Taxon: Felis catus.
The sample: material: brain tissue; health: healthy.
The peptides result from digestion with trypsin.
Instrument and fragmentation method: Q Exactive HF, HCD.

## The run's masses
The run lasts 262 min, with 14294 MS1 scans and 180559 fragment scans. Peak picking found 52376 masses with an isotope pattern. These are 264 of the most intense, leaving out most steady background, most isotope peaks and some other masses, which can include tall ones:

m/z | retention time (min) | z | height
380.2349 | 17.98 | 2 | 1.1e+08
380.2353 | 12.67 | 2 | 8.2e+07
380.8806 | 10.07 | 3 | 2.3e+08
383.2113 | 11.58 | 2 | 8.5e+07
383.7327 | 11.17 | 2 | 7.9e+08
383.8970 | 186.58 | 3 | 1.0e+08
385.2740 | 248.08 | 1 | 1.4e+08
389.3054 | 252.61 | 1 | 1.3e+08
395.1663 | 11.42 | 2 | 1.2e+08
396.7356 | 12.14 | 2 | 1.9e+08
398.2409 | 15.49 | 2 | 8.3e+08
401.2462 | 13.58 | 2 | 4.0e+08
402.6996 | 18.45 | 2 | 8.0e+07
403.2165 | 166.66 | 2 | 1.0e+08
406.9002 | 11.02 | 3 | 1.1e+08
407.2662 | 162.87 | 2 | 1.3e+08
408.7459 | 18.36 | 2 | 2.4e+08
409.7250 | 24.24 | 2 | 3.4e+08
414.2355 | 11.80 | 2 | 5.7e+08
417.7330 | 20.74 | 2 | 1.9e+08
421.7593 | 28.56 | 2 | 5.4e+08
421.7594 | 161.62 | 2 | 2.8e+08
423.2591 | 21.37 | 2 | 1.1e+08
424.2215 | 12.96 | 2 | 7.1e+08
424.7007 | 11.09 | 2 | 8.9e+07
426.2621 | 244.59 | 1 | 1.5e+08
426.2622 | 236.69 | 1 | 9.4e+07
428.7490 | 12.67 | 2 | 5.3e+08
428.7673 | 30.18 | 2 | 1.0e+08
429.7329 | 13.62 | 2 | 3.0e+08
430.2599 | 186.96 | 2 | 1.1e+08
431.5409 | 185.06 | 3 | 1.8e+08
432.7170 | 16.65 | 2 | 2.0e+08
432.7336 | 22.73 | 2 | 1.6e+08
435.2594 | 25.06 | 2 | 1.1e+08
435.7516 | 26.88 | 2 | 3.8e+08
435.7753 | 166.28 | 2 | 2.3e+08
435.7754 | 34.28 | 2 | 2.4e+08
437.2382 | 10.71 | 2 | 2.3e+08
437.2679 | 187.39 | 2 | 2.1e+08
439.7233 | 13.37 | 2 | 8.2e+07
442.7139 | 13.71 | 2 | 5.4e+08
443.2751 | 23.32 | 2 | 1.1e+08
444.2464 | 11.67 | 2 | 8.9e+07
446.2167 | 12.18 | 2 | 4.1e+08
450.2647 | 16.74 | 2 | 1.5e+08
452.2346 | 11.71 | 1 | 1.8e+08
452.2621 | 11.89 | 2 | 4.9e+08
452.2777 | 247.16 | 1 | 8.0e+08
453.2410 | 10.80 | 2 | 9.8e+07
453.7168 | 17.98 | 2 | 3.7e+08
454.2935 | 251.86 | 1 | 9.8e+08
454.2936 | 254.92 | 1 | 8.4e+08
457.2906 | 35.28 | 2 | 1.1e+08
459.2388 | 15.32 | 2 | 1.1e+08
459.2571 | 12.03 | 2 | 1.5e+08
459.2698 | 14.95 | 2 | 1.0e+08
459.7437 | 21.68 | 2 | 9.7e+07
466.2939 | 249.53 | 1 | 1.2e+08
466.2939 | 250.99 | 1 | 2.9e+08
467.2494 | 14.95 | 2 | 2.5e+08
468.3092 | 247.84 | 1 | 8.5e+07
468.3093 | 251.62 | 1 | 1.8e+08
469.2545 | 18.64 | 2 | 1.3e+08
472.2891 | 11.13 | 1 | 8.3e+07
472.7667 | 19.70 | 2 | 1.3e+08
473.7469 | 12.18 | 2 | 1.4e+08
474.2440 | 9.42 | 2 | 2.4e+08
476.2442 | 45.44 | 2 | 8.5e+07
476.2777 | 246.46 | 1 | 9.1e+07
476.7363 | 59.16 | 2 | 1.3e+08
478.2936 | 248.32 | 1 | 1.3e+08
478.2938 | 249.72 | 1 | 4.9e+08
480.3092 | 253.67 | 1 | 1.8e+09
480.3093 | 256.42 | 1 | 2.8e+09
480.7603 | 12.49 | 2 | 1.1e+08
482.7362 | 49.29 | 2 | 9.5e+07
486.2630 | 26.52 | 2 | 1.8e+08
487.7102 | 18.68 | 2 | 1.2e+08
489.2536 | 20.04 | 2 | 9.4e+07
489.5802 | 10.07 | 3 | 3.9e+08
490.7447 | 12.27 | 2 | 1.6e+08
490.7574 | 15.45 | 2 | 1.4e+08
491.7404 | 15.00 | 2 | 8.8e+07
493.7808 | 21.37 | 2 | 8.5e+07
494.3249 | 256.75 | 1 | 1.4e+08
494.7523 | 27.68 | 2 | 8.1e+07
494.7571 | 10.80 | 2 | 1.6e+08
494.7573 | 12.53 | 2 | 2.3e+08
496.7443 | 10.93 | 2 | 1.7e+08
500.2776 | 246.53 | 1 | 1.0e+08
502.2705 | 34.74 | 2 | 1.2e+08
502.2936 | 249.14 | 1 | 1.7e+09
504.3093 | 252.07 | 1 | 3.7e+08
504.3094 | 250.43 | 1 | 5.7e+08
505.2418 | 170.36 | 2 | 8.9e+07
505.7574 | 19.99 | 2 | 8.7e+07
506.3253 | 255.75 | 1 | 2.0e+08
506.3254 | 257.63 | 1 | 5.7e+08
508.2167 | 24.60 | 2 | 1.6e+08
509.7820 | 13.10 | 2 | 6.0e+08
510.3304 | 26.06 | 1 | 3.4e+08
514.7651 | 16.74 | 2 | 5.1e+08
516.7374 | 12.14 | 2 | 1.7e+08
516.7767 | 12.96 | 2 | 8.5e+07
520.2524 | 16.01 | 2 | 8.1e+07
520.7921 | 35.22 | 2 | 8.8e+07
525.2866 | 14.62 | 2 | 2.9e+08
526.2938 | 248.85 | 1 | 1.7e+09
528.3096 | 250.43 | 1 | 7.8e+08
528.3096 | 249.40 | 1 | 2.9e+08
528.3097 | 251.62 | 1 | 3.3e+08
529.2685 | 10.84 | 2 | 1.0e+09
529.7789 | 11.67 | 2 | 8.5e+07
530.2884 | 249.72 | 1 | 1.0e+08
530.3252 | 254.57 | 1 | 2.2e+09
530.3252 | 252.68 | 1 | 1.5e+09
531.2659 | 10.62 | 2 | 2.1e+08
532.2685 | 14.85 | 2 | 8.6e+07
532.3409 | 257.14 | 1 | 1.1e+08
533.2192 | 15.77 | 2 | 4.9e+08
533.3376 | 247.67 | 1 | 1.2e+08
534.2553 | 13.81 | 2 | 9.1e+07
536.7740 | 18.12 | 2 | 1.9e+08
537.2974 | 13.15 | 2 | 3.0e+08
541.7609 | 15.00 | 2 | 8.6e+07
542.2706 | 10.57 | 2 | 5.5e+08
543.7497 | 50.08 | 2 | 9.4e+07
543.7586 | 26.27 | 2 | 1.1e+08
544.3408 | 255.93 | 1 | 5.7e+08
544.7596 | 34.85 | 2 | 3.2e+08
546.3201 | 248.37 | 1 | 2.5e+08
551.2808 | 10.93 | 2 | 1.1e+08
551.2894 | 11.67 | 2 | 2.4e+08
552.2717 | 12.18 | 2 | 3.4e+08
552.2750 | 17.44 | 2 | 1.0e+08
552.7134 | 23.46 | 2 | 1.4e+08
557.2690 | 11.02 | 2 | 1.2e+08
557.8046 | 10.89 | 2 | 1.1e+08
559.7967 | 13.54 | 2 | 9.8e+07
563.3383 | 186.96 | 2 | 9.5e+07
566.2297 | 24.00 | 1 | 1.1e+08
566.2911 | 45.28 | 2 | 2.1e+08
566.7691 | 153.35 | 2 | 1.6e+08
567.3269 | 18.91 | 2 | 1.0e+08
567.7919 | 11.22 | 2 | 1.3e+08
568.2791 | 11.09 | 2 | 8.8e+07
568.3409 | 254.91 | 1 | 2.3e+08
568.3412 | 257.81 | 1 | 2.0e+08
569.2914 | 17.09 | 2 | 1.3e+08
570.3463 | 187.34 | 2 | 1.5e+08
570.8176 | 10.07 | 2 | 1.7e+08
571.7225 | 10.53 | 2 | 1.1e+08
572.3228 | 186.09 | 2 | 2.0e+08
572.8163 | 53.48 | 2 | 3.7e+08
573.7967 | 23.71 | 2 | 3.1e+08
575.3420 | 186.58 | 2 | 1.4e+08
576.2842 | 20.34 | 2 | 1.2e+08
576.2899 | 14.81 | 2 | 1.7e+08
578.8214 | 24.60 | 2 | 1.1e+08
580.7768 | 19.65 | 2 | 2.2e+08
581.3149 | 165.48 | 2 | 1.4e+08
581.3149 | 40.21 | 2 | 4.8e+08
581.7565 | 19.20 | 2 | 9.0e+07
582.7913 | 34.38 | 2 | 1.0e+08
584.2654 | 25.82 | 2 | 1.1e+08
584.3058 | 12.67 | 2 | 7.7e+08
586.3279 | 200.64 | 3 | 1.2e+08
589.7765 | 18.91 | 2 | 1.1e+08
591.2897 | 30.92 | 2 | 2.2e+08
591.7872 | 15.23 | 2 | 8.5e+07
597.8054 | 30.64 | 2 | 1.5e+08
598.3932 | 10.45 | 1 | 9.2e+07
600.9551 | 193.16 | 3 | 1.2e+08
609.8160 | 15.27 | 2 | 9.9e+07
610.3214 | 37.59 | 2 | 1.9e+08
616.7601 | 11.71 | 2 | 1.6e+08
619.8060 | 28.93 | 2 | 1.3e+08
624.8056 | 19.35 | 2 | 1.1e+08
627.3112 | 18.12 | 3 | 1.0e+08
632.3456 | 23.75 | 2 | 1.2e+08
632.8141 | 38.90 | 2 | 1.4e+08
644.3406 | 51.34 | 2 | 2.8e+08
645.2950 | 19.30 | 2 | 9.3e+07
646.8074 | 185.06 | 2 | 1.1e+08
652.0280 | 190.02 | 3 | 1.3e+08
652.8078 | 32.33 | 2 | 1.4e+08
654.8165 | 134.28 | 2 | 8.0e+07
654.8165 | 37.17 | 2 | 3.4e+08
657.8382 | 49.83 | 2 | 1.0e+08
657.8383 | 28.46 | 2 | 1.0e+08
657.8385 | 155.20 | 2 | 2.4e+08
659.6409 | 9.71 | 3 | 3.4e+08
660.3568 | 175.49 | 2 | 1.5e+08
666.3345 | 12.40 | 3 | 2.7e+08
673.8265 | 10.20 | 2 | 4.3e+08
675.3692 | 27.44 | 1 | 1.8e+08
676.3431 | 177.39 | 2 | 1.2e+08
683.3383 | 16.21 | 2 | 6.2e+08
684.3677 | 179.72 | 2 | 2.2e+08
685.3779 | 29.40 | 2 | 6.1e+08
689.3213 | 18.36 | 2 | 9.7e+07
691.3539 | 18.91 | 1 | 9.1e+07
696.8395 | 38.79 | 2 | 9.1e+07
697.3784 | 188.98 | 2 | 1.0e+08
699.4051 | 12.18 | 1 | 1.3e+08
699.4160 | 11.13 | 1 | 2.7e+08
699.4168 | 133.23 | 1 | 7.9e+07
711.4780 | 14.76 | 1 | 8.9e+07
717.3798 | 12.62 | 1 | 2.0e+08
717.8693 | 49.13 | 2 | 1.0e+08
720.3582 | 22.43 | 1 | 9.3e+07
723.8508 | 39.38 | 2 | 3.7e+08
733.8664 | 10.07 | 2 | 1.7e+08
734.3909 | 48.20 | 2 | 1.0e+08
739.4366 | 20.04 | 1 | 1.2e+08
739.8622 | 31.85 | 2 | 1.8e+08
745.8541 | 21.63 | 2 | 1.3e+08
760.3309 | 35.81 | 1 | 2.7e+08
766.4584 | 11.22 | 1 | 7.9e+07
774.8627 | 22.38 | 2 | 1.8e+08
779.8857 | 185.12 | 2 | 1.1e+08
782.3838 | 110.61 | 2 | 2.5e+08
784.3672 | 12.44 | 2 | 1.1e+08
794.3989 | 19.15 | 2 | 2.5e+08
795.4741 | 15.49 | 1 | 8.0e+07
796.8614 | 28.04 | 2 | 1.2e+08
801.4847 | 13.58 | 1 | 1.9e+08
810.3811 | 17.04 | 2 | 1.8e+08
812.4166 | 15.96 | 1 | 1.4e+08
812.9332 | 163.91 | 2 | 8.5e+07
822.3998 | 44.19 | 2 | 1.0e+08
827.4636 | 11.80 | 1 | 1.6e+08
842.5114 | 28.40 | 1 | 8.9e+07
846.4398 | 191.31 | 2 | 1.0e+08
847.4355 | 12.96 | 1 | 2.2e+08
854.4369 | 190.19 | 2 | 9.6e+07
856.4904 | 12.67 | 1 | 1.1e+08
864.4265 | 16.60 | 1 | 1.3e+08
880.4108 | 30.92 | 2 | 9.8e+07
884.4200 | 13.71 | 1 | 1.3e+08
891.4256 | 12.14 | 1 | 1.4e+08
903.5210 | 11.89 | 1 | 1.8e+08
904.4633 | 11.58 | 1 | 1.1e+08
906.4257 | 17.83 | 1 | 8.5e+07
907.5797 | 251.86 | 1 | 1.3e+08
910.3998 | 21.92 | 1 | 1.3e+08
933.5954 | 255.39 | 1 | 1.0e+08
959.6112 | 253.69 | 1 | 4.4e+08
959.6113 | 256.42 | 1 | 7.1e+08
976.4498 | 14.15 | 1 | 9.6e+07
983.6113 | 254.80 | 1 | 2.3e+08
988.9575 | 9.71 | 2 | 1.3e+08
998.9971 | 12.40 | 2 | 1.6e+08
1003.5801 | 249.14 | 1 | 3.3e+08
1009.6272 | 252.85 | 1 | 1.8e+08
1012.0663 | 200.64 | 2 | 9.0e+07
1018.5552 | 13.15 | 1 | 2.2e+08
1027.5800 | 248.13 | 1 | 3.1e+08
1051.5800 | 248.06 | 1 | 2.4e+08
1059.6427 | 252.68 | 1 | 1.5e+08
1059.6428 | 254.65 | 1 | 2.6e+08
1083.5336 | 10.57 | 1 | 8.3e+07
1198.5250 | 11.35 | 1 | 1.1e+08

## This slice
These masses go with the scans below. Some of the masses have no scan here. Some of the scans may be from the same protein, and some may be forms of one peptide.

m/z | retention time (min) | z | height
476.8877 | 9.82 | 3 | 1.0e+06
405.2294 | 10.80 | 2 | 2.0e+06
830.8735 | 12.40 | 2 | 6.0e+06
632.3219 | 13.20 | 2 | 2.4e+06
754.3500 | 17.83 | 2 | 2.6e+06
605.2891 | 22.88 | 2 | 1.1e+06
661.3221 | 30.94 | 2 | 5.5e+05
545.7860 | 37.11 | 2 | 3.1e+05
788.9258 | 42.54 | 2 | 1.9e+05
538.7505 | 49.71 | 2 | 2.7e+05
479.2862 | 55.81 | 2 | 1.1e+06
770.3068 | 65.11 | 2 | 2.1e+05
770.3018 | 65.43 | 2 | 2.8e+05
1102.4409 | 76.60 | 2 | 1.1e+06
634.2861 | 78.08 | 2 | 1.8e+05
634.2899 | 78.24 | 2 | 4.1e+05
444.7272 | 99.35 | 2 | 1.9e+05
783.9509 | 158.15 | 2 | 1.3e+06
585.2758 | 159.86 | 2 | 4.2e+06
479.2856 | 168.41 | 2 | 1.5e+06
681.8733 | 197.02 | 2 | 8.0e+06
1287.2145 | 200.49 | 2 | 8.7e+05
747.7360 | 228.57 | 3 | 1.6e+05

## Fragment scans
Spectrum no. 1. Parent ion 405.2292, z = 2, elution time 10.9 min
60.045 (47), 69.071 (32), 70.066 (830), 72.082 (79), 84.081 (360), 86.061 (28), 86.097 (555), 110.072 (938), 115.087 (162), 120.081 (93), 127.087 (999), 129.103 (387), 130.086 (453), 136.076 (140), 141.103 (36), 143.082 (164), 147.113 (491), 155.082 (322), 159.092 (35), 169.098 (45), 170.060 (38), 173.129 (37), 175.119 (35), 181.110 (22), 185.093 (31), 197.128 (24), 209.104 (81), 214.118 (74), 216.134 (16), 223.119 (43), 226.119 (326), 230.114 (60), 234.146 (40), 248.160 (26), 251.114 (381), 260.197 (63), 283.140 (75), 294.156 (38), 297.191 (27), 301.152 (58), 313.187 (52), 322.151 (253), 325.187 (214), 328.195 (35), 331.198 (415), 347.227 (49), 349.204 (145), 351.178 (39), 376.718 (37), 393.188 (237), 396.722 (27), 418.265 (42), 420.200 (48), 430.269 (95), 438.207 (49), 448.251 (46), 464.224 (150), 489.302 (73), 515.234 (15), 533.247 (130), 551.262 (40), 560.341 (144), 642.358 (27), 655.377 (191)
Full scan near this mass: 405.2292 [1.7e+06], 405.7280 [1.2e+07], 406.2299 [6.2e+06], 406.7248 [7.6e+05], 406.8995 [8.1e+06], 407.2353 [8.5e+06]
Assignment: GPPQVPSK [0.99]
Assigned peaks:
m/z 147.11: y1
m/z 234.15: y2
m/z 331.20: y3
m/z 430.27: y4
m/z 655.38: y6
m/z 328.20: y6^2
m/z 376.72: y7^2
m/z 155.08: b2
m/z 129.10: y1-H2O
m/z 130.09: y1-NH3
m/z 216.13: y2-H2O
m/z 313.19: y3-H2O
m/z 127.09: a2
m/z 325.19: internal PQV
m/z 60.05: imm. S
m/z 70.07: imm. P
m/z 72.08: imm. V
m/z 84.08: imm. K-NH3

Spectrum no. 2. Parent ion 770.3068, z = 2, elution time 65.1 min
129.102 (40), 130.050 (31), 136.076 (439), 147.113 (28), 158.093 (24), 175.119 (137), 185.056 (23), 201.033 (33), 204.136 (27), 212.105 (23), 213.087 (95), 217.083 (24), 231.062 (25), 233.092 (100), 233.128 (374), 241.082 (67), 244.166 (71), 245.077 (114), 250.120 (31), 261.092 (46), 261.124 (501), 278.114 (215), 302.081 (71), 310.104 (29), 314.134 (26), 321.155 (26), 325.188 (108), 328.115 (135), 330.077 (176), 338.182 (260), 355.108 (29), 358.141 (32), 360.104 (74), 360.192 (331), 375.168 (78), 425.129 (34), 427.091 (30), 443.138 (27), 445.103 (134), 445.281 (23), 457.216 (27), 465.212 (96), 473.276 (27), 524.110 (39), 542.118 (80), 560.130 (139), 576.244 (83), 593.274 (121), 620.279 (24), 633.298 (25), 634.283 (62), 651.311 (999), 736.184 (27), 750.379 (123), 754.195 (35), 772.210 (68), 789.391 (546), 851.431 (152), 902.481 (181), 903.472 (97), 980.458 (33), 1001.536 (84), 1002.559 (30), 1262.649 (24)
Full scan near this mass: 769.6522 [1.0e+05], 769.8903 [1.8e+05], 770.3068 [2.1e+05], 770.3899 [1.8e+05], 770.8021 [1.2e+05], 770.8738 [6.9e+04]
Assignment: C(pyrocam)GEDDETVPSEYR [0.75]
Assigned peaks:
m/z 175.12: y1
m/z 338.18: y2
m/z 651.31: y5
m/z 750.38: y6
m/z 851.43: y7
m/z 201.03: b2
m/z 330.08: b3
m/z 445.10: b4
m/z 560.13: b5
m/z 158.09: y1-NH3
m/z 321.16: y2-NH3
m/z 633.30: y5-H2O
m/z 634.28: y5-NH3
m/z 427.09: b4-H2O
m/z 542.12: b5-H2O
m/z 772.21: b7-H2O
m/z 302.08: a3
m/z 217.08: internal SE
m/z 231.06: internal DD
m/z 245.08: internal ED
m/z 314.13: internal PSE
m/z 360.10: internal EDD
m/z 136.08: imm. Y

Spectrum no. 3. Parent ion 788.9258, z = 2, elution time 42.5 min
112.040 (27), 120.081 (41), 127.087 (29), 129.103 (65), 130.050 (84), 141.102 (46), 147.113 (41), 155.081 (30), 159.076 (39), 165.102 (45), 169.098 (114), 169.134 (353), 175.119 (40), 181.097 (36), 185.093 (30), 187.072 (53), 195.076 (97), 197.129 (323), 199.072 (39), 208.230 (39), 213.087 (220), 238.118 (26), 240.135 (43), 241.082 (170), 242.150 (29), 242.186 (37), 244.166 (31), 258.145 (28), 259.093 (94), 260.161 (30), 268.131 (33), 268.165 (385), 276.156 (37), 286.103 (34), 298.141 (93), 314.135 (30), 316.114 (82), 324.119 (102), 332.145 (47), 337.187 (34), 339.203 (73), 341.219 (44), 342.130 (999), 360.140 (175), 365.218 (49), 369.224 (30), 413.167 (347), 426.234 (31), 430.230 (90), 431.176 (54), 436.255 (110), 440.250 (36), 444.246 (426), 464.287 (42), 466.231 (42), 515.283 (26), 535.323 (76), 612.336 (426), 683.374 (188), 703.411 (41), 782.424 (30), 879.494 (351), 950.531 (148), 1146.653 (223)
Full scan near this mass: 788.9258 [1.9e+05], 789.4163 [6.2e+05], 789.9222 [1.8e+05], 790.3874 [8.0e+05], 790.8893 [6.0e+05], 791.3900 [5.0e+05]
Assignment: (ac)-SETAPVAPVAPAPAEK [0.99]
Assigned peaks:
m/z 147.11: y1
m/z 276.16: y2
m/z 444.25: y4
m/z 515.28: y5
m/z 612.34: y6
m/z 683.37: y7
m/z 879.49: y9
m/z 440.25: y9^2
m/z 950.53: y10
m/z 1146.65: y12
m/z 130.05: b1
m/z 259.09: b2
m/z 360.14: b3
m/z 431.18: b4
m/z 129.10: y1-H2O
m/z 258.15: y2-H2O
m/z 426.23: y4-H2O
m/z 241.08: b2-H2O
m/z 342.13: b3-H2O
m/z 413.17: b4-H2O
m/z 332.15: a3
m/z 141.10: internal AP-CO
m/z 169.10: internal AP
m/z 169.13: internal PV-CO
m/z 197.13: internal PV
m/z 240.14: internal APA
m/z 268.17: internal APV
m/z 298.14: internal PAE
m/z 337.19: internal APAP
m/z 339.20: internal APVA
m/z 365.22: internal PVAP
m/z 436.26: internal PVAPA
m/z 464.29: internal PVAPV
m/z 466.23: internal PAPAE
m/z 535.32: internal PVAPVA

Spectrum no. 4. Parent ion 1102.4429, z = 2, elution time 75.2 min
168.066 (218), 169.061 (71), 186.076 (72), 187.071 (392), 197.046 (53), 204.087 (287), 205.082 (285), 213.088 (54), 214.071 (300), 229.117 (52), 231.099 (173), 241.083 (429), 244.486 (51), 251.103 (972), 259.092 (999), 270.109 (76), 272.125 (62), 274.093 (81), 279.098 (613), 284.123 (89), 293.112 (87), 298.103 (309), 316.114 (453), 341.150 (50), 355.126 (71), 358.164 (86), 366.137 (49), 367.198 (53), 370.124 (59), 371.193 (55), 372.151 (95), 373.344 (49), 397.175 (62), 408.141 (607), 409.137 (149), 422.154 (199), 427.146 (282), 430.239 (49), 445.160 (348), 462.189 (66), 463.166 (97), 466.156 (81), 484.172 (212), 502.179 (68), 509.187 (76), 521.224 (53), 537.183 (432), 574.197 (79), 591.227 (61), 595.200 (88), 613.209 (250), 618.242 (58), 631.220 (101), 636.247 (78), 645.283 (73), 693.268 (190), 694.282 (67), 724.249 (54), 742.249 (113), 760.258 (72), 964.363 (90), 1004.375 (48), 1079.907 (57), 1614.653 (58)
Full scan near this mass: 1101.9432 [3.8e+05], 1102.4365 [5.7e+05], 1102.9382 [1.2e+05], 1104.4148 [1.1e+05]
Assignment: unknown

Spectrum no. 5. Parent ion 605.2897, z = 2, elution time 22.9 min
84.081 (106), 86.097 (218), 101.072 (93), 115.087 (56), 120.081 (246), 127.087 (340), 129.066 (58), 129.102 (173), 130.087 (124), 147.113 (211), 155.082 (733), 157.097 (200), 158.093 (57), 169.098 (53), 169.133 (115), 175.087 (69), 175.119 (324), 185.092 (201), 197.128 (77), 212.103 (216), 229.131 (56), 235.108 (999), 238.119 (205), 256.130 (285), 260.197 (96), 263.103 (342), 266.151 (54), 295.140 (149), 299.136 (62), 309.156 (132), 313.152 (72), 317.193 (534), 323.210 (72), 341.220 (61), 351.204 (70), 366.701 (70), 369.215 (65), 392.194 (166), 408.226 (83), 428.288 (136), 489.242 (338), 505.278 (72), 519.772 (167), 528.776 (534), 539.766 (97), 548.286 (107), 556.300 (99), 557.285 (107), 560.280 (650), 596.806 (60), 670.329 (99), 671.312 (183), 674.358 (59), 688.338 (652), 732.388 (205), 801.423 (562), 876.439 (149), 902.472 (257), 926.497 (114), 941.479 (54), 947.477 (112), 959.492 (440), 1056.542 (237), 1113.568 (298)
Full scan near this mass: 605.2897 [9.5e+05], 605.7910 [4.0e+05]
Assignment: DFAGSPNSSSLK [0.90]
Assigned peaks:
m/z 147.11: y1
m/z 260.20: y2
m/z 732.39: y7
m/z 366.70: y7^2
m/z 876.44: y9
m/z 947.48: y10
m/z 263.10: b2
m/z 129.10: y1-H2O
m/z 130.09: y1-NH3
m/z 235.11: a2
m/z 299.14: internal SPN
m/z 313.15: internal AGSP
m/z 84.08: imm. K-NH3
m/z 86.10: imm. L/I
m/z 120.08: imm. F

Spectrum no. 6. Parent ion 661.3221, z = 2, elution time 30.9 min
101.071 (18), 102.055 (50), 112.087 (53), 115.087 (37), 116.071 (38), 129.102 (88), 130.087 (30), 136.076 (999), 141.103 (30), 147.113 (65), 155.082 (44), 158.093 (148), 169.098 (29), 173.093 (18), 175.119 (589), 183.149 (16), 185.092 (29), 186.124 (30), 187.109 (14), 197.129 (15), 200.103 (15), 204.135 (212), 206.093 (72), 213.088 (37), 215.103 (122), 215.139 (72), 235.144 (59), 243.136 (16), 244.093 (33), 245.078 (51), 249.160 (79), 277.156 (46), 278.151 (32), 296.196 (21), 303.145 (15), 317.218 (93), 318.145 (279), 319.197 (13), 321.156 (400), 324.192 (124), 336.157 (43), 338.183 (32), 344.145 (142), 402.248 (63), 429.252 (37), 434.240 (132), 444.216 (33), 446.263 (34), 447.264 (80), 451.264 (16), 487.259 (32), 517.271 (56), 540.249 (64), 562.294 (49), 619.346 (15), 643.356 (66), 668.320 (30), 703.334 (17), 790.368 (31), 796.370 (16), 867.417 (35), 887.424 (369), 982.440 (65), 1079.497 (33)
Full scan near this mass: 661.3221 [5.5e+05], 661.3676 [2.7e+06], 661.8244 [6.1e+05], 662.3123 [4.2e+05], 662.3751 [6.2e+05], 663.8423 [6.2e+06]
Assignment: ATYVPSADDVQR [0.99]
Assigned peaks:
m/z 175.12: y1
m/z 402.25: y3
m/z 517.27: y4
m/z 703.33: y6
m/z 790.37: y7
m/z 887.42: y8
m/z 444.22: y8^2
m/z 173.09: b2
m/z 336.16: b3
m/z 158.09: y1-NH3
m/z 155.08: b2-H2O
m/z 318.15: b3-H2O
m/z 185.09: internal PS
m/z 187.11: internal DV-CO
m/z 197.13: internal VP
m/z 215.10: internal DV
m/z 101.07: imm. Q
m/z 112.09: imm. R-NH3
m/z 136.08: imm. Y

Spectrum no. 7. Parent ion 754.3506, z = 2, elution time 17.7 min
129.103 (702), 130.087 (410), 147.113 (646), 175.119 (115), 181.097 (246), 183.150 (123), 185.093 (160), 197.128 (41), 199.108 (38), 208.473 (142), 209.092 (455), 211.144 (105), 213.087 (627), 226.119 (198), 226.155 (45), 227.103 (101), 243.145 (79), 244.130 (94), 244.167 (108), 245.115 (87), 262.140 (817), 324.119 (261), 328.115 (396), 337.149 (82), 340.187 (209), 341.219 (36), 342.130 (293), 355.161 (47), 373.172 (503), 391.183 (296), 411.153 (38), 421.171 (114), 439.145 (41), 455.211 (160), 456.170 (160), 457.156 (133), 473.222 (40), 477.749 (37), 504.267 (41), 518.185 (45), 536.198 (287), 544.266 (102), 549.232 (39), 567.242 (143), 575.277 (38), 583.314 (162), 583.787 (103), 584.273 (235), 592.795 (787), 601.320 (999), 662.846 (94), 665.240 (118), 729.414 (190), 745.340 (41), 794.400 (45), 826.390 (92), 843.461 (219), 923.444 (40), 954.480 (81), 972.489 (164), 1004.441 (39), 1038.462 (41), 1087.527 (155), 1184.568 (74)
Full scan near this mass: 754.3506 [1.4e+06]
Assignment: (pyro)-QPDPDENKPIEDK [0.99]
Assigned peaks:
m/z 147.11: y1
m/z 262.14: y2
m/z 391.18: y3
m/z 504.27: y4
m/z 601.32: y5
m/z 729.41: y6
m/z 843.46: y7
m/z 1087.53: y9
m/z 544.27: y9^2
m/z 592.80: y10^2
m/z 209.09: b2
m/z 324.12: b3
m/z 421.17: b4
m/z 536.20: b5
m/z 665.24: b6
m/z 1004.44: b9
m/z 129.10: y1-H2O
m/z 130.09: y1-NH3
m/z 244.13: y2-H2O
m/z 245.12: y2-NH3
m/z 373.17: y3-H2O
m/z 583.31: y5-H2O
m/z 954.48: y8-H2O
m/z 477.75: y8-H2O^2
m/z 583.79: y10-H2O^2
m/z 518.19: b5-H2O
m/z 181.10: a2
m/z 745.34: precursor-H2O^2
m/z 183.15: internal PI-CO
m/z 185.09: internal PD-CO
m/z 211.14: internal PI
m/z 213.09: internal PD
m/z 226.16: internal KP
m/z 243.15: internal NK
m/z 328.12: internal DPD
m/z 340.19: internal PIE
m/z 342.13: internal PDE
m/z 455.21: internal PIED
m/z 456.17: internal PDEN
m/z 457.16: internal DPDE

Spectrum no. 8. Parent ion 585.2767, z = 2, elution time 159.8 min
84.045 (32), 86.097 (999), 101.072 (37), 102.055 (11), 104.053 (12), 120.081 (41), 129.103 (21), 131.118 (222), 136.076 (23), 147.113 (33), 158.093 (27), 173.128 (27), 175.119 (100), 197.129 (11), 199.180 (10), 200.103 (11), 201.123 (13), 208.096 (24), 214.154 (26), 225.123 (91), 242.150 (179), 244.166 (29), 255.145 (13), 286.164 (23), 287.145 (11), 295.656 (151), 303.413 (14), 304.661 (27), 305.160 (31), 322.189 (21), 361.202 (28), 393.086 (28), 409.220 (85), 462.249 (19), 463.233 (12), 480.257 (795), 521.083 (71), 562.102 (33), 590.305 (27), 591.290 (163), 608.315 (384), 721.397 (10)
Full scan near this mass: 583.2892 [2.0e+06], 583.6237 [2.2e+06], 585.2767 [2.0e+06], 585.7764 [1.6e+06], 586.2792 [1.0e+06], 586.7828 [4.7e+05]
Assignment: none found

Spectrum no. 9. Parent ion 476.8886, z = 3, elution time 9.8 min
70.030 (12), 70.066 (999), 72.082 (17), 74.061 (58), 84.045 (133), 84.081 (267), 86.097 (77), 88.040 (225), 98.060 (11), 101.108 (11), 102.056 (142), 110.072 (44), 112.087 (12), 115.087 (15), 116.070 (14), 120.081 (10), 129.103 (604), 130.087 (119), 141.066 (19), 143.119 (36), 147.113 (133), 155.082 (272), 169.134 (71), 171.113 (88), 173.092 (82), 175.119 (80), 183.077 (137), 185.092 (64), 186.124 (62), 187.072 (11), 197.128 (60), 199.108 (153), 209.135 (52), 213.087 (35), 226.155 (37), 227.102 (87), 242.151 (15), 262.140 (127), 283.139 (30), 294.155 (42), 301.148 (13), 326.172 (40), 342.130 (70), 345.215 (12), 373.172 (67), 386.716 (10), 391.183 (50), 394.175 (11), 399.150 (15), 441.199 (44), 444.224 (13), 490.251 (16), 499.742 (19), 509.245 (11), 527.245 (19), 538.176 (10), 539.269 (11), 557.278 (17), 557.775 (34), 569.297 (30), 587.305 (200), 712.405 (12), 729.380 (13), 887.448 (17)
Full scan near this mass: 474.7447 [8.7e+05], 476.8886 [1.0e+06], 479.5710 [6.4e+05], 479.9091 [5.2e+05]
Assignment: EADPEDGKPVEDK [0.99]
Assigned peaks:
m/z 147.11: y1
m/z 74.06: y1^2
m/z 262.14: y2
m/z 391.18: y3
m/z 490.25: y4
m/z 587.31: y5
m/z 294.16: y5^2
m/z 386.72: y7^2
m/z 887.45: y8
m/z 444.22: y8^2
m/z 557.28: y10^2
m/z 129.10: y1-H2O
m/z 130.09: y1-NH3
m/z 373.17: y3-H2O
m/z 569.30: y5-H2O
m/z 499.74: y9-H2O^2
m/z 183.08: b2-H2O
m/z 102.06: a1
m/z 173.09: a2
m/z 169.13: internal PV-CO
m/z 185.09: internal DP-CO
m/z 186.12: internal GK
m/z 187.07: internal AD
m/z 197.13: internal PV
m/z 199.11: internal PE-CO
m/z 213.09: internal DP
m/z 226.16: internal KP
m/z 227.10: internal PE
m/z 326.17: internal PVE
m/z 342.13: internal DPE
m/z 399.15: internal PEDG
m/z 441.20: internal PVED
m/z 527.25: internal PEDGK
m/z 70.07: imm. P
m/z 72.08: imm. V
m/z 84.05: imm. E-H2O
m/z 84.08: imm. K-NH3
m/z 88.04: imm. D
m/z 101.11: imm. K

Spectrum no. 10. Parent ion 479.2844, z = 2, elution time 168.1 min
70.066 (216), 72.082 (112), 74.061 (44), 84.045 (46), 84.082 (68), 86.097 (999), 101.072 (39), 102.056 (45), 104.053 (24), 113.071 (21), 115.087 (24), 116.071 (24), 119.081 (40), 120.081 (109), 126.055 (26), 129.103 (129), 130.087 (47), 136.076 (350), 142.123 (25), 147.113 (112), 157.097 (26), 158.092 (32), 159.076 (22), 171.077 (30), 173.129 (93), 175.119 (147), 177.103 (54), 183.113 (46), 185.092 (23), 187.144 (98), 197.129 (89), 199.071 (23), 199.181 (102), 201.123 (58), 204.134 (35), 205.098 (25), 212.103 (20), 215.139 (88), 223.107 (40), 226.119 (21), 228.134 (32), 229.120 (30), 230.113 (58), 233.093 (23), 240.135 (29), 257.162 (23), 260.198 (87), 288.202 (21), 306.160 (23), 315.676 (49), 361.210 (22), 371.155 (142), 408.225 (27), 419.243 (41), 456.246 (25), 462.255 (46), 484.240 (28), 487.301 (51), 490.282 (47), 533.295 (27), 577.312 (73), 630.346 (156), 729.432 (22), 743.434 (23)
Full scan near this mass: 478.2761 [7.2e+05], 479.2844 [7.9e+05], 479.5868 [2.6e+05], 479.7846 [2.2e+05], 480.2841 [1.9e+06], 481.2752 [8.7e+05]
Assignment: LTIPSADLK [0.98]
Assigned peaks:
m/z 147.11: y1
m/z 260.20: y2
m/z 533.30: y5
m/z 630.35: y6
m/z 315.68: y6^2
m/z 743.43: y7
m/z 215.14: b2
m/z 129.10: y1-H2O
m/z 130.09: y1-NH3
m/z 197.13: b2-H2O
m/z 187.14: a2
m/z 157.10: internal PS-CO
m/z 159.08: internal SA
m/z 185.09: internal PS
m/z 201.12: internal DL-CO
m/z 229.12: internal DL
m/z 371.16: internal PSAD
m/z 484.24: internal PSADL
m/z 70.07: imm. P
m/z 74.06: imm. T
m/z 84.08: imm. K-NH3
m/z 86.10: imm. L/I

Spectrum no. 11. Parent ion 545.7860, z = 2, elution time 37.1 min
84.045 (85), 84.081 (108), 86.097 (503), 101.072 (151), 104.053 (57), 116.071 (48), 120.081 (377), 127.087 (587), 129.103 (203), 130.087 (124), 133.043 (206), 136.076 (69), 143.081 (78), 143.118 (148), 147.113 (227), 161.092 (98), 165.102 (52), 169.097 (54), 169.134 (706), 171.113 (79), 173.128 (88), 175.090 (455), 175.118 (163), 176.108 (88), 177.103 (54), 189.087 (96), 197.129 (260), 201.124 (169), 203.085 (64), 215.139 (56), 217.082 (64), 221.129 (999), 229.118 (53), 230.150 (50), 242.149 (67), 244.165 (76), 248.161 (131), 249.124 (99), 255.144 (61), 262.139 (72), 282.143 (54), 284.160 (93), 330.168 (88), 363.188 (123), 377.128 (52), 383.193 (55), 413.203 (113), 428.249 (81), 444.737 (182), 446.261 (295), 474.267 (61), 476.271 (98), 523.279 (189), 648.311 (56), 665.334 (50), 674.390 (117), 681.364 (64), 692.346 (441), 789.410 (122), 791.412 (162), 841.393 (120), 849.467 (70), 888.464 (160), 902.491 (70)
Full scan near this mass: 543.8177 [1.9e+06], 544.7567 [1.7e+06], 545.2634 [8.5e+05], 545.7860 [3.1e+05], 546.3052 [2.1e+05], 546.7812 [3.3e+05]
Assignment: TSLDSLTTPR [0.90]
Assigned peaks:
m/z 175.12: y1
m/z 474.27: y4
m/z 674.39: y6
m/z 789.41: y7
m/z 902.49: y8
m/z 189.09: b2
m/z 255.14: y2-NH3
m/z 284.16: b3-H2O
m/z 161.09: a2
m/z 86.10: imm. L/I

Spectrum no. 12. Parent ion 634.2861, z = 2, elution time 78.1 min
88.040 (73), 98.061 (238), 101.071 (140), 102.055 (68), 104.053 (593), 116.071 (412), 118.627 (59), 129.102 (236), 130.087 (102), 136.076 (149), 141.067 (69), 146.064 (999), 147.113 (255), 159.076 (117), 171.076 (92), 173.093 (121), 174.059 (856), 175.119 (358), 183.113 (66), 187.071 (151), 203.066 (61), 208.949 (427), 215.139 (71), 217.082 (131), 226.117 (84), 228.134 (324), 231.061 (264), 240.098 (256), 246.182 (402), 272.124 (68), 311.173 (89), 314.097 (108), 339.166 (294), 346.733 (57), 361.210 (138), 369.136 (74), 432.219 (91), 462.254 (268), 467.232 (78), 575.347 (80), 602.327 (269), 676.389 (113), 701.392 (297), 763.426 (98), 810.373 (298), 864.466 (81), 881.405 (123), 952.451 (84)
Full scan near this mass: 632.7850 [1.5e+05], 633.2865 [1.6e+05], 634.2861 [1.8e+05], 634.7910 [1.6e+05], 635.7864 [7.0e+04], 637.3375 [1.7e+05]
Assignment: (ac)-MDDTSTLTDVK [0.99]
Assigned peaks:
m/z 147.11: y1
m/z 246.18: y2
m/z 361.21: y3
m/z 462.25: y4
m/z 575.35: y5
m/z 676.39: y6
m/z 763.43: y7
m/z 864.47: y8
m/z 174.06: b1
m/z 129.10: y1-H2O
m/z 130.09: y1-NH3
m/z 146.06: a1
m/z 203.07: internal DD-CO
m/z 215.14: internal TL
m/z 217.08: internal DT
m/z 231.06: internal DD
m/z 88.04: imm. D
m/z 104.05: imm. M

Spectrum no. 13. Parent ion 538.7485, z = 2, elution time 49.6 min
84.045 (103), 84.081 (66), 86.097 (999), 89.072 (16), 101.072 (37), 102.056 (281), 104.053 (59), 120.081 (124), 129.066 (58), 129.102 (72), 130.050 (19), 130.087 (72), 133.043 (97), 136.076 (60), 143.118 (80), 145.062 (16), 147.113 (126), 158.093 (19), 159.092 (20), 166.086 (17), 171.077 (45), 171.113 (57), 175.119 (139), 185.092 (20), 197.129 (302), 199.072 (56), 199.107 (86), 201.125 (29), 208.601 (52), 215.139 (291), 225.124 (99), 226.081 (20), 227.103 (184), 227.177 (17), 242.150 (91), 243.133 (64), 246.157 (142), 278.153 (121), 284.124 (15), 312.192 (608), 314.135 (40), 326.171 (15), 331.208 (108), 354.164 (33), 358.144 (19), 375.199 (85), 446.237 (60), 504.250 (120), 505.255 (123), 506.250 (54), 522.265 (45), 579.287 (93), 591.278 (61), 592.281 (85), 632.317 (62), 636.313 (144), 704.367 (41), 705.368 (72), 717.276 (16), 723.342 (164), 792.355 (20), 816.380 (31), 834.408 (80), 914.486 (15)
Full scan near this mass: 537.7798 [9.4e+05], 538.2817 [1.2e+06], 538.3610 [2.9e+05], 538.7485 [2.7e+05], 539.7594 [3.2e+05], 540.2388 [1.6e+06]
Assignment: (pyro)-QLESGGFEAR [0.90]
Assigned peaks:
m/z 175.12: y1
m/z 246.16: y2
m/z 375.20: y3
m/z 522.27: y4
m/z 579.29: y5
m/z 636.31: y6
m/z 723.34: y7
m/z 225.12: b2
m/z 354.16: b3
m/z 158.09: y1-NH3
m/z 84.05: a1
m/z 197.13: a2
m/z 326.17: a3
m/z 145.06: internal SG
m/z 215.14: internal LE-CO
m/z 243.13: internal LE
m/z 86.10: imm. L/I
m/z 101.07: imm. Q
m/z 102.06: imm. E
m/z 120.08: imm. F

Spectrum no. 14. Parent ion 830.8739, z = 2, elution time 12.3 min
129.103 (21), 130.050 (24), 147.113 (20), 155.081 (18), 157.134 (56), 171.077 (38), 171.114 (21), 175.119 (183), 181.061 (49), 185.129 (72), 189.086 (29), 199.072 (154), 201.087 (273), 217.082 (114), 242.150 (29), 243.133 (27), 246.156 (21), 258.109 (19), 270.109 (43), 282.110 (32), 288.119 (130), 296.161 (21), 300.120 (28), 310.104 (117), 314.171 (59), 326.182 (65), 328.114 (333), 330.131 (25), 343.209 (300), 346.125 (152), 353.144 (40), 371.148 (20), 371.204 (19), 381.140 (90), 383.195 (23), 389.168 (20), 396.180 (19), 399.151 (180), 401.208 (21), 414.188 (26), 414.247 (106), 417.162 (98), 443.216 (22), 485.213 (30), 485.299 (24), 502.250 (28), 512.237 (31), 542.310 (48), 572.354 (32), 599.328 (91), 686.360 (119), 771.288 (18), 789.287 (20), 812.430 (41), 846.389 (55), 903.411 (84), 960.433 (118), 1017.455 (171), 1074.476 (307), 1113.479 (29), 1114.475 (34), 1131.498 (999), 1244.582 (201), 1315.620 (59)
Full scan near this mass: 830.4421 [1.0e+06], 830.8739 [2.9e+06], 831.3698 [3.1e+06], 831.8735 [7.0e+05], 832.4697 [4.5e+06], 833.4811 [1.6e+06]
Assignment: ESEALGGGGGC(cam)SGGAAPAR [0.99]
Assigned peaks:
m/z 175.12: y1
m/z 246.16: y2
m/z 343.21: y3
m/z 414.25: y4
m/z 542.31: y6
m/z 599.33: y7
m/z 686.36: y8
m/z 846.39: y9
m/z 903.41: y10
m/z 960.43: y11
m/z 1017.46: y12
m/z 1074.48: y13
m/z 1131.50: y14
m/z 1244.58: y15
m/z 1315.62: y16
m/z 217.08: b2
m/z 346.13: b3
m/z 417.16: b4
m/z 326.18: y3-NH3
m/z 1113.48: y14-H2O
m/z 1114.48: y14-NH3
m/z 199.07: b2-H2O
m/z 328.11: b3-H2O
m/z 399.15: b4-H2O
m/z 512.24: b5-H2O
m/z 189.09: a2
m/z 389.17: a4
m/z 157.13: internal AL-CO
m/z 171.11: internal LG
m/z 185.13: internal AL
m/z 201.09: internal EA
m/z 242.15: internal ALG
m/z 270.11: internal SEA-H2O
m/z 288.12: internal SEA
m/z 296.16: internal EAL-H2O
m/z 314.17: internal EAL

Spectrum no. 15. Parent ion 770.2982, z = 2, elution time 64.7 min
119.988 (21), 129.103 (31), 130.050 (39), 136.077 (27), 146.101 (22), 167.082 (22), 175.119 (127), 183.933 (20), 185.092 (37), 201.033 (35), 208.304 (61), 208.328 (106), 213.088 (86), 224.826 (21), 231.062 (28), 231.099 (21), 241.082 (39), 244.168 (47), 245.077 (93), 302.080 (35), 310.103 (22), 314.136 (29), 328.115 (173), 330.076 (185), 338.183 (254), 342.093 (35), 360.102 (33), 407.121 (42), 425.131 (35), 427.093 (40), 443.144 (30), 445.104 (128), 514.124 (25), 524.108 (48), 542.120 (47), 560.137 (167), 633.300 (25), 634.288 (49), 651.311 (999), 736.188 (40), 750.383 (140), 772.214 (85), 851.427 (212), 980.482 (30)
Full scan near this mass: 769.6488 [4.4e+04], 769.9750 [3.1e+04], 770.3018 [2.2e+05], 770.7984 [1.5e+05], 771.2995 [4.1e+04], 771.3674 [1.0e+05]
Assignment: C(pyrocam)GEDDETVPSEYR [0.75]
Assigned peaks:
m/z 175.12: y1
m/z 338.18: y2
m/z 651.31: y5
m/z 750.38: y6
m/z 851.43: y7
m/z 201.03: b2
m/z 330.08: b3
m/z 445.10: b4
m/z 560.14: b5
m/z 633.30: y5-H2O
m/z 634.29: y5-NH3
m/z 427.09: b4-H2O
m/z 542.12: b5-H2O
m/z 772.21: b7-H2O
m/z 302.08: a3
m/z 167.08: internal PS-H2O
m/z 185.09: internal PS
m/z 213.09: internal ET-H2O
m/z 231.06: internal DD
m/z 231.10: internal ET
m/z 245.08: internal ED
m/z 314.14: internal PSE
m/z 342.09: internal EDD-H2O
m/z 360.10: internal EDD
m/z 136.08: imm. Y

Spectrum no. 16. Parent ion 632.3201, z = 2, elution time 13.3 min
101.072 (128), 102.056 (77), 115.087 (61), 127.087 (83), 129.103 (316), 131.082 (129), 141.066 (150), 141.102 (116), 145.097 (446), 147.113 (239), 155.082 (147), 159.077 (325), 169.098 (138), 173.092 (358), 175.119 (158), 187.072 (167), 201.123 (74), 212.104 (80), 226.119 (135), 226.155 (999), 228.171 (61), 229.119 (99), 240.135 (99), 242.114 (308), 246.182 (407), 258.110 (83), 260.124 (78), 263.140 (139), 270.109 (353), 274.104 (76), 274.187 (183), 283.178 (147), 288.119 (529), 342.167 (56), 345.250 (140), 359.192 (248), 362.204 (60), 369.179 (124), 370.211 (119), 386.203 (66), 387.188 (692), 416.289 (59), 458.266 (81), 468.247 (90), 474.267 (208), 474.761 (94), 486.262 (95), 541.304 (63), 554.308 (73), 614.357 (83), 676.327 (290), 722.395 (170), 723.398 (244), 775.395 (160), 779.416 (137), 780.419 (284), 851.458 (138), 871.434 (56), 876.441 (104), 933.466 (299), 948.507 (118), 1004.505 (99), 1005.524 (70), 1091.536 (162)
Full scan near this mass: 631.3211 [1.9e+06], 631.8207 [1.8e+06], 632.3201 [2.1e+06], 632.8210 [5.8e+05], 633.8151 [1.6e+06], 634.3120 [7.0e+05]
Assignment: TASAGTVSDAEVR [0.99]
Assigned peaks:
m/z 175.12: y1
m/z 274.19: y2
m/z 474.27: y4
m/z 676.33: y6
m/z 775.40: y7
m/z 876.44: y8
m/z 933.47: y9
m/z 1004.51: y10
m/z 1091.54: y11
m/z 173.09: b2
m/z 260.12: b3
m/z 386.20: y3-NH3
m/z 155.08: b2-H2O
m/z 242.11: b3-H2O
m/z 145.10: a2
m/z 274.10: internal SDA
m/z 102.06: imm. E
Probably mixed in: GEAGPAGPAGPAGPR [z=2] - b2 187.07, b3 258.11, y6 554.31, y8 722.40, y9 779.42

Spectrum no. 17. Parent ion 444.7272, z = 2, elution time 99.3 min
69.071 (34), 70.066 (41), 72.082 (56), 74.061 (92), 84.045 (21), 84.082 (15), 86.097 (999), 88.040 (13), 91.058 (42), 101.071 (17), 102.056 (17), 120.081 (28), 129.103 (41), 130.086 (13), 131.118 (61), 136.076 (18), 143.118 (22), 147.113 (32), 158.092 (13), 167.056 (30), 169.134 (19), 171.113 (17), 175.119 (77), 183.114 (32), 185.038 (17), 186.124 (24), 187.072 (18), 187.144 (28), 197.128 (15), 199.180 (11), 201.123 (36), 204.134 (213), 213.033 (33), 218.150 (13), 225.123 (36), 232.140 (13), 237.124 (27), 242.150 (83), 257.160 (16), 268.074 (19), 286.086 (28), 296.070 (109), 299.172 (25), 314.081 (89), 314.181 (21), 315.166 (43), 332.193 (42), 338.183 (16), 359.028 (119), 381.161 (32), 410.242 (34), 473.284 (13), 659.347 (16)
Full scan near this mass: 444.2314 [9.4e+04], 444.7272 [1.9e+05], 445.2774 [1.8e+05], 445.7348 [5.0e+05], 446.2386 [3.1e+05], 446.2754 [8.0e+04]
Assignment: INDEIER [0.35]
Assigned peaks:
m/z 175.12: y1
m/z 158.09: y1-NH3
m/z 315.17: a3
m/z 84.05: imm. E-H2O
m/z 86.10: imm. L/I
m/z 88.04: imm. D
m/z 102.06: imm. E

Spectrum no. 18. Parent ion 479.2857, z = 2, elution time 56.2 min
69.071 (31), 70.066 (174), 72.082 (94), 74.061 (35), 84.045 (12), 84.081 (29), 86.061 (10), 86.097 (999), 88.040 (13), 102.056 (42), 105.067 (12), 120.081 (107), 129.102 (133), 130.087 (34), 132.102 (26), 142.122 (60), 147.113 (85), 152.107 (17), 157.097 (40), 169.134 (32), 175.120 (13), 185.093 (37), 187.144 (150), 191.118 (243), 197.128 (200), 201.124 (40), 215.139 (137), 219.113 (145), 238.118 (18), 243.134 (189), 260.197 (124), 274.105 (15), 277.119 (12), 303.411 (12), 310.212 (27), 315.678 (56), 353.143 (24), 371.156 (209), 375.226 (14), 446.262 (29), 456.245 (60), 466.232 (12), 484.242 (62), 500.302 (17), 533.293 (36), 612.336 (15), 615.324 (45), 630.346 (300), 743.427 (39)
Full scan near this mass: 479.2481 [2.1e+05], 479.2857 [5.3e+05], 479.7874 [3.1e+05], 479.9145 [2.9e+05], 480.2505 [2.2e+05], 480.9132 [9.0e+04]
The same precursor as scan 10, but 112 min earlier. Recurring here: that scan's b2, y1, y2, y5, y6, y6^2 and y7.
Assignment: LTIPSADLK [0.99]
Assigned peaks:
m/z 147.11: y1
m/z 260.20: y2
m/z 375.23: y3
m/z 446.26: y4
m/z 533.29: y5
m/z 630.35: y6
m/z 315.68: y6^2
m/z 743.43: y7
m/z 215.14: b2
m/z 129.10: y1-H2O
m/z 130.09: y1-NH3
m/z 612.34: y6-H2O
m/z 197.13: b2-H2O
m/z 310.21: b3-H2O
m/z 187.14: a2
m/z 157.10: internal PS-CO
m/z 185.09: internal PS
m/z 274.11: internal SAD
m/z 371.16: internal PSAD
m/z 484.24: internal PSADL
m/z 70.07: imm. P
m/z 74.06: imm. T
m/z 84.08: imm. K-NH3
m/z 86.10: imm. L/I
m/z 88.04: imm. D

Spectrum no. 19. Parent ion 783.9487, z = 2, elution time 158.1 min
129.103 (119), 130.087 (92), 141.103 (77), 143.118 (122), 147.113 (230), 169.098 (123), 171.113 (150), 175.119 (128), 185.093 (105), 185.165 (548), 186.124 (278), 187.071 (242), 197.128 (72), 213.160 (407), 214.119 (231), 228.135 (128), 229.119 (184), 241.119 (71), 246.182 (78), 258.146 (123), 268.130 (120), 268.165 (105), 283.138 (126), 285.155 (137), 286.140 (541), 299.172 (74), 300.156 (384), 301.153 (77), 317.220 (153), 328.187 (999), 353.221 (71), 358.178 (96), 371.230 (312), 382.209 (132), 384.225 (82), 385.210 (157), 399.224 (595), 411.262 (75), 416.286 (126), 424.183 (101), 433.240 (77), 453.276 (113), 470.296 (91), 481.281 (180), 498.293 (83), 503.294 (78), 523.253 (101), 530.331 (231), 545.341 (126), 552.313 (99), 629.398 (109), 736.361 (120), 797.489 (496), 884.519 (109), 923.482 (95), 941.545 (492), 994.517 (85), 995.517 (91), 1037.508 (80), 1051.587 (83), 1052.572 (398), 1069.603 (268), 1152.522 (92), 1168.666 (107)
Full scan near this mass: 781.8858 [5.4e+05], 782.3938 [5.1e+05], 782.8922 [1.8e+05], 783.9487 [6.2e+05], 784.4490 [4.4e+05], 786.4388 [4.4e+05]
Assignment: VLDAVQGSPAVNVAVK [0.99]
Assigned peaks:
m/z 147.11: y1
m/z 246.18: y2
m/z 317.22: y3
m/z 416.29: y4
m/z 530.33: y5
m/z 629.40: y6
m/z 797.49: y8
m/z 884.52: y9
m/z 941.55: y10
m/z 1069.60: y11
m/z 1168.67: y12
m/z 213.16: b2
m/z 328.19: b3
m/z 399.22: b4
m/z 498.29: b5
m/z 129.10: y1-H2O
m/z 130.09: y1-NH3
m/z 1051.59: y11-H2O
m/z 1052.57: y11-NH3
m/z 185.17: a2
m/z 371.23: a4
m/z 470.30: a5
m/z 141.10: internal PA-CO
m/z 143.12: internal AV-CO
m/z 169.10: internal PA
m/z 171.11: internal AV
m/z 185.09: internal SP
m/z 186.12: internal VN-CO
m/z 187.07: internal DA
m/z 214.12: internal VN
m/z 228.14: internal VQ
m/z 229.12: internal LD
m/z 268.17: internal PAV
m/z 285.16: internal VQG
m/z 286.14: internal DAV
m/z 299.17: internal AVQ
m/z 300.16: internal LDA
m/z 382.21: internal PAVN
m/z 384.23: internal AVNV
m/z 481.28: internal PAVNV
m/z 552.31: internal PAVNVA

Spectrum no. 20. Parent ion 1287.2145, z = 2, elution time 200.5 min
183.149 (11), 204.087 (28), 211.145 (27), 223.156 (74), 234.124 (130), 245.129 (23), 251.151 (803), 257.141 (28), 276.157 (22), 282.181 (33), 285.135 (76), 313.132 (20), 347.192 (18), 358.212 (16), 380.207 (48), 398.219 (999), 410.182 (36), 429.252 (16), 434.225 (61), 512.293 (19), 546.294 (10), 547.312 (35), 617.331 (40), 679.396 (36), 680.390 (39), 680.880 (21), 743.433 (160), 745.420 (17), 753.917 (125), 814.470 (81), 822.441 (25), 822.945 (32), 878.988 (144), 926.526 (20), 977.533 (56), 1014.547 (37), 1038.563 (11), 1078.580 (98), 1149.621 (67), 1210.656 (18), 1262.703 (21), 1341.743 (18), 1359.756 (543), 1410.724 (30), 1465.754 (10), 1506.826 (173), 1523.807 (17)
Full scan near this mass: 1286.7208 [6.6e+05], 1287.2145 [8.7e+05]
Assignment: none found

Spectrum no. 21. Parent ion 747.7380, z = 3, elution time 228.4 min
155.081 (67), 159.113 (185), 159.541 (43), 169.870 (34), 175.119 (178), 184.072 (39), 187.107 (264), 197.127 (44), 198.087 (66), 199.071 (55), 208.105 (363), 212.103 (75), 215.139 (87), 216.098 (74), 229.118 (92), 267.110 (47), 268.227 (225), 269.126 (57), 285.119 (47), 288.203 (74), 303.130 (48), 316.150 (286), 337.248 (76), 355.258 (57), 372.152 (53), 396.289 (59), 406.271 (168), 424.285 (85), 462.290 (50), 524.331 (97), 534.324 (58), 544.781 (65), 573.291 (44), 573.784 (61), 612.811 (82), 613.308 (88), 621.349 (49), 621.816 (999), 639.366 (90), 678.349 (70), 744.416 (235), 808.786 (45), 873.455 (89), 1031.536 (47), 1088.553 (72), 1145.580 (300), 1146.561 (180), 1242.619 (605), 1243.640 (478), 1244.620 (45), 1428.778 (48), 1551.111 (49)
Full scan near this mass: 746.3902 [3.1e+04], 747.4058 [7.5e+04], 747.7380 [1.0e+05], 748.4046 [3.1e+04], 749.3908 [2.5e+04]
Assignment: EVLSLSSPGKPGASGTSGNPGKGR with an M+1 precursor [0.85]
Assigned peaks:
m/z 175.12: y1
m/z 873.46: y9
m/z 1088.55: y12
m/z 544.78: y12^2
m/z 1145.58: y13
m/z 573.29: y13^2
m/z 1242.62: y14
m/z 621.82: y14^2
m/z 229.12: b2
m/z 612.81: y14-H2O^2
m/z 613.31: y14-NH3^2
m/z 198.09: internal GAS-H2O
m/z 216.10: internal GAS
m/z 269.13: internal GNP
m/z 303.13: internal GTSG

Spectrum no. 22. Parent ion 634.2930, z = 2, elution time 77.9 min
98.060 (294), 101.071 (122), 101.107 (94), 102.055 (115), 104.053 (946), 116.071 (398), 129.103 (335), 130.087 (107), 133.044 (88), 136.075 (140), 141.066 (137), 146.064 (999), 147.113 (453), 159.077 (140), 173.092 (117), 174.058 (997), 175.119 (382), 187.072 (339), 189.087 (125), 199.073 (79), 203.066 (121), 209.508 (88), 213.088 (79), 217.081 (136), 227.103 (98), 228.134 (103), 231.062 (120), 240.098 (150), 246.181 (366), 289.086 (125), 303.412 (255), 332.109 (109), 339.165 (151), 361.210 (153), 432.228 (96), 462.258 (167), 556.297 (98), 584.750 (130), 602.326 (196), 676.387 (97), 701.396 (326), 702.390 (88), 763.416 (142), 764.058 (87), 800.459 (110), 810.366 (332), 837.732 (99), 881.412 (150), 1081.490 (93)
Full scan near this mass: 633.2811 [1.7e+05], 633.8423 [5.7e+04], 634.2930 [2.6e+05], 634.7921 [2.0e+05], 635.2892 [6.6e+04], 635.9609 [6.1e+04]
Same precursor as scan 12 and at about the same time. Recurring here: scan 12's b1, y1, y2, y3, y4, y6 and y7.
Assignment: (ac)-MDDTSTLTDVK [0.99]
Assigned peaks:
m/z 147.11: y1
m/z 246.18: y2
m/z 361.21: y3
m/z 462.26: y4
m/z 676.39: y6
m/z 763.42: y7
m/z 174.06: b1
m/z 289.09: b2
m/z 129.10: y1-H2O
m/z 130.09: y1-NH3
m/z 146.06: a1
m/z 189.09: internal TS
m/z 199.07: internal DT-H2O
m/z 203.07: internal DD-CO
m/z 217.08: internal DT
m/z 231.06: internal DD
m/z 332.11: internal DDT
m/z 101.11: imm. K
m/z 104.05: imm. M

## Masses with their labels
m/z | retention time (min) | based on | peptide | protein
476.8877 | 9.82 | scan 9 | EADPEDGKPVEDK | CAST
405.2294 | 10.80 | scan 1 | GPPQVPSK | EXOC8
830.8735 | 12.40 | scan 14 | ESEALGGGGGC(cam)SGGAAPAR | SLC6A11
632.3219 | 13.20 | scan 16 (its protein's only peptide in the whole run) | TASAGTVSDAEVR | RAPH1 (rests on one peptide)
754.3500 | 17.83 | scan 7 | (pyro)-QPDPDENKPIEDK | CAST
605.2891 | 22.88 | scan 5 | DFAGSPNSSSLK | CAST
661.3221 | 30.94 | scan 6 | ATYVPSADDVQR | ADGRB2
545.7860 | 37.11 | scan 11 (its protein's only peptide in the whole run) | TSLDSLTTPR | LAMA4 (rests on one peptide)
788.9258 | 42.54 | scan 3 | (ac)-SETAPVAPVAPAPAEK | H1-3
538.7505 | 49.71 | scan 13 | (pyro)-QLESGGFEAR | EXOC8
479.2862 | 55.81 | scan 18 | LTIPSADLK | SLC6A11
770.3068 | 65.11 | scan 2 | C(pyrocam)GEDDETVPSEYR (uncertain) | CAST, if the peptide is right
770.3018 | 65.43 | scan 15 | C(pyrocam)GEDDETVPSEYR (uncertain) | CAST, if the peptide is right
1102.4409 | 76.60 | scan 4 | unknown | -
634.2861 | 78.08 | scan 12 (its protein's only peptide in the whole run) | (ac)-MDDTSTLTDVK | TPMT (rests on one peptide)
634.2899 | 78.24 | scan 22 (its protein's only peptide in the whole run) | (ac)-MDDTSTLTDVK | TPMT (rests on one peptide)
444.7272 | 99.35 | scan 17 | INDEIER (only a guess) | GNAQ, if the peptide is right
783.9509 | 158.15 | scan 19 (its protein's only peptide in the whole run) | VLDAVQGSPAVNVAVK | TTR (rests on one peptide)
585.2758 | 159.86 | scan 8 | unknown | -
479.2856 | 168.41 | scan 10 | LTIPSADLK | SLC6A11
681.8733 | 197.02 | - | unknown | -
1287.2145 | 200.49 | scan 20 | unknown | -
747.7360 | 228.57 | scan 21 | EVLSLSSPGKPGASGTSGNPGKGR with an M+1 precursor | ADGRB2

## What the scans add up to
- Scans 1 and 13: 2 peptides of Exocyst complex component 8 (EXOC8, A0ABI7XLJ6). These scans cover residues 16-25 and 301-308 of its 726 residues.
- Scans 5, 7 and 9: 3 peptides of Calpastatin (CAST, A0ABI7WUM1). These scans cover residues 530-542, 603-614 and 667-679 of its 799 residues. Scans 2 and 15 may belong here too.
- Scans 6 and 21: 2 peptides of Adhesion G protein-coupled receptor B2 (ADGRB2, A0ABI8ACB6). These scans cover residues 651-662 and 762-785 of its 1584 residues.
- Scans 10, 14 and 18: 2 peptides of Transporter (SLC6A11, A0ABI7X209). These scans cover residues 20-38 and 588-596 of its 633 residues.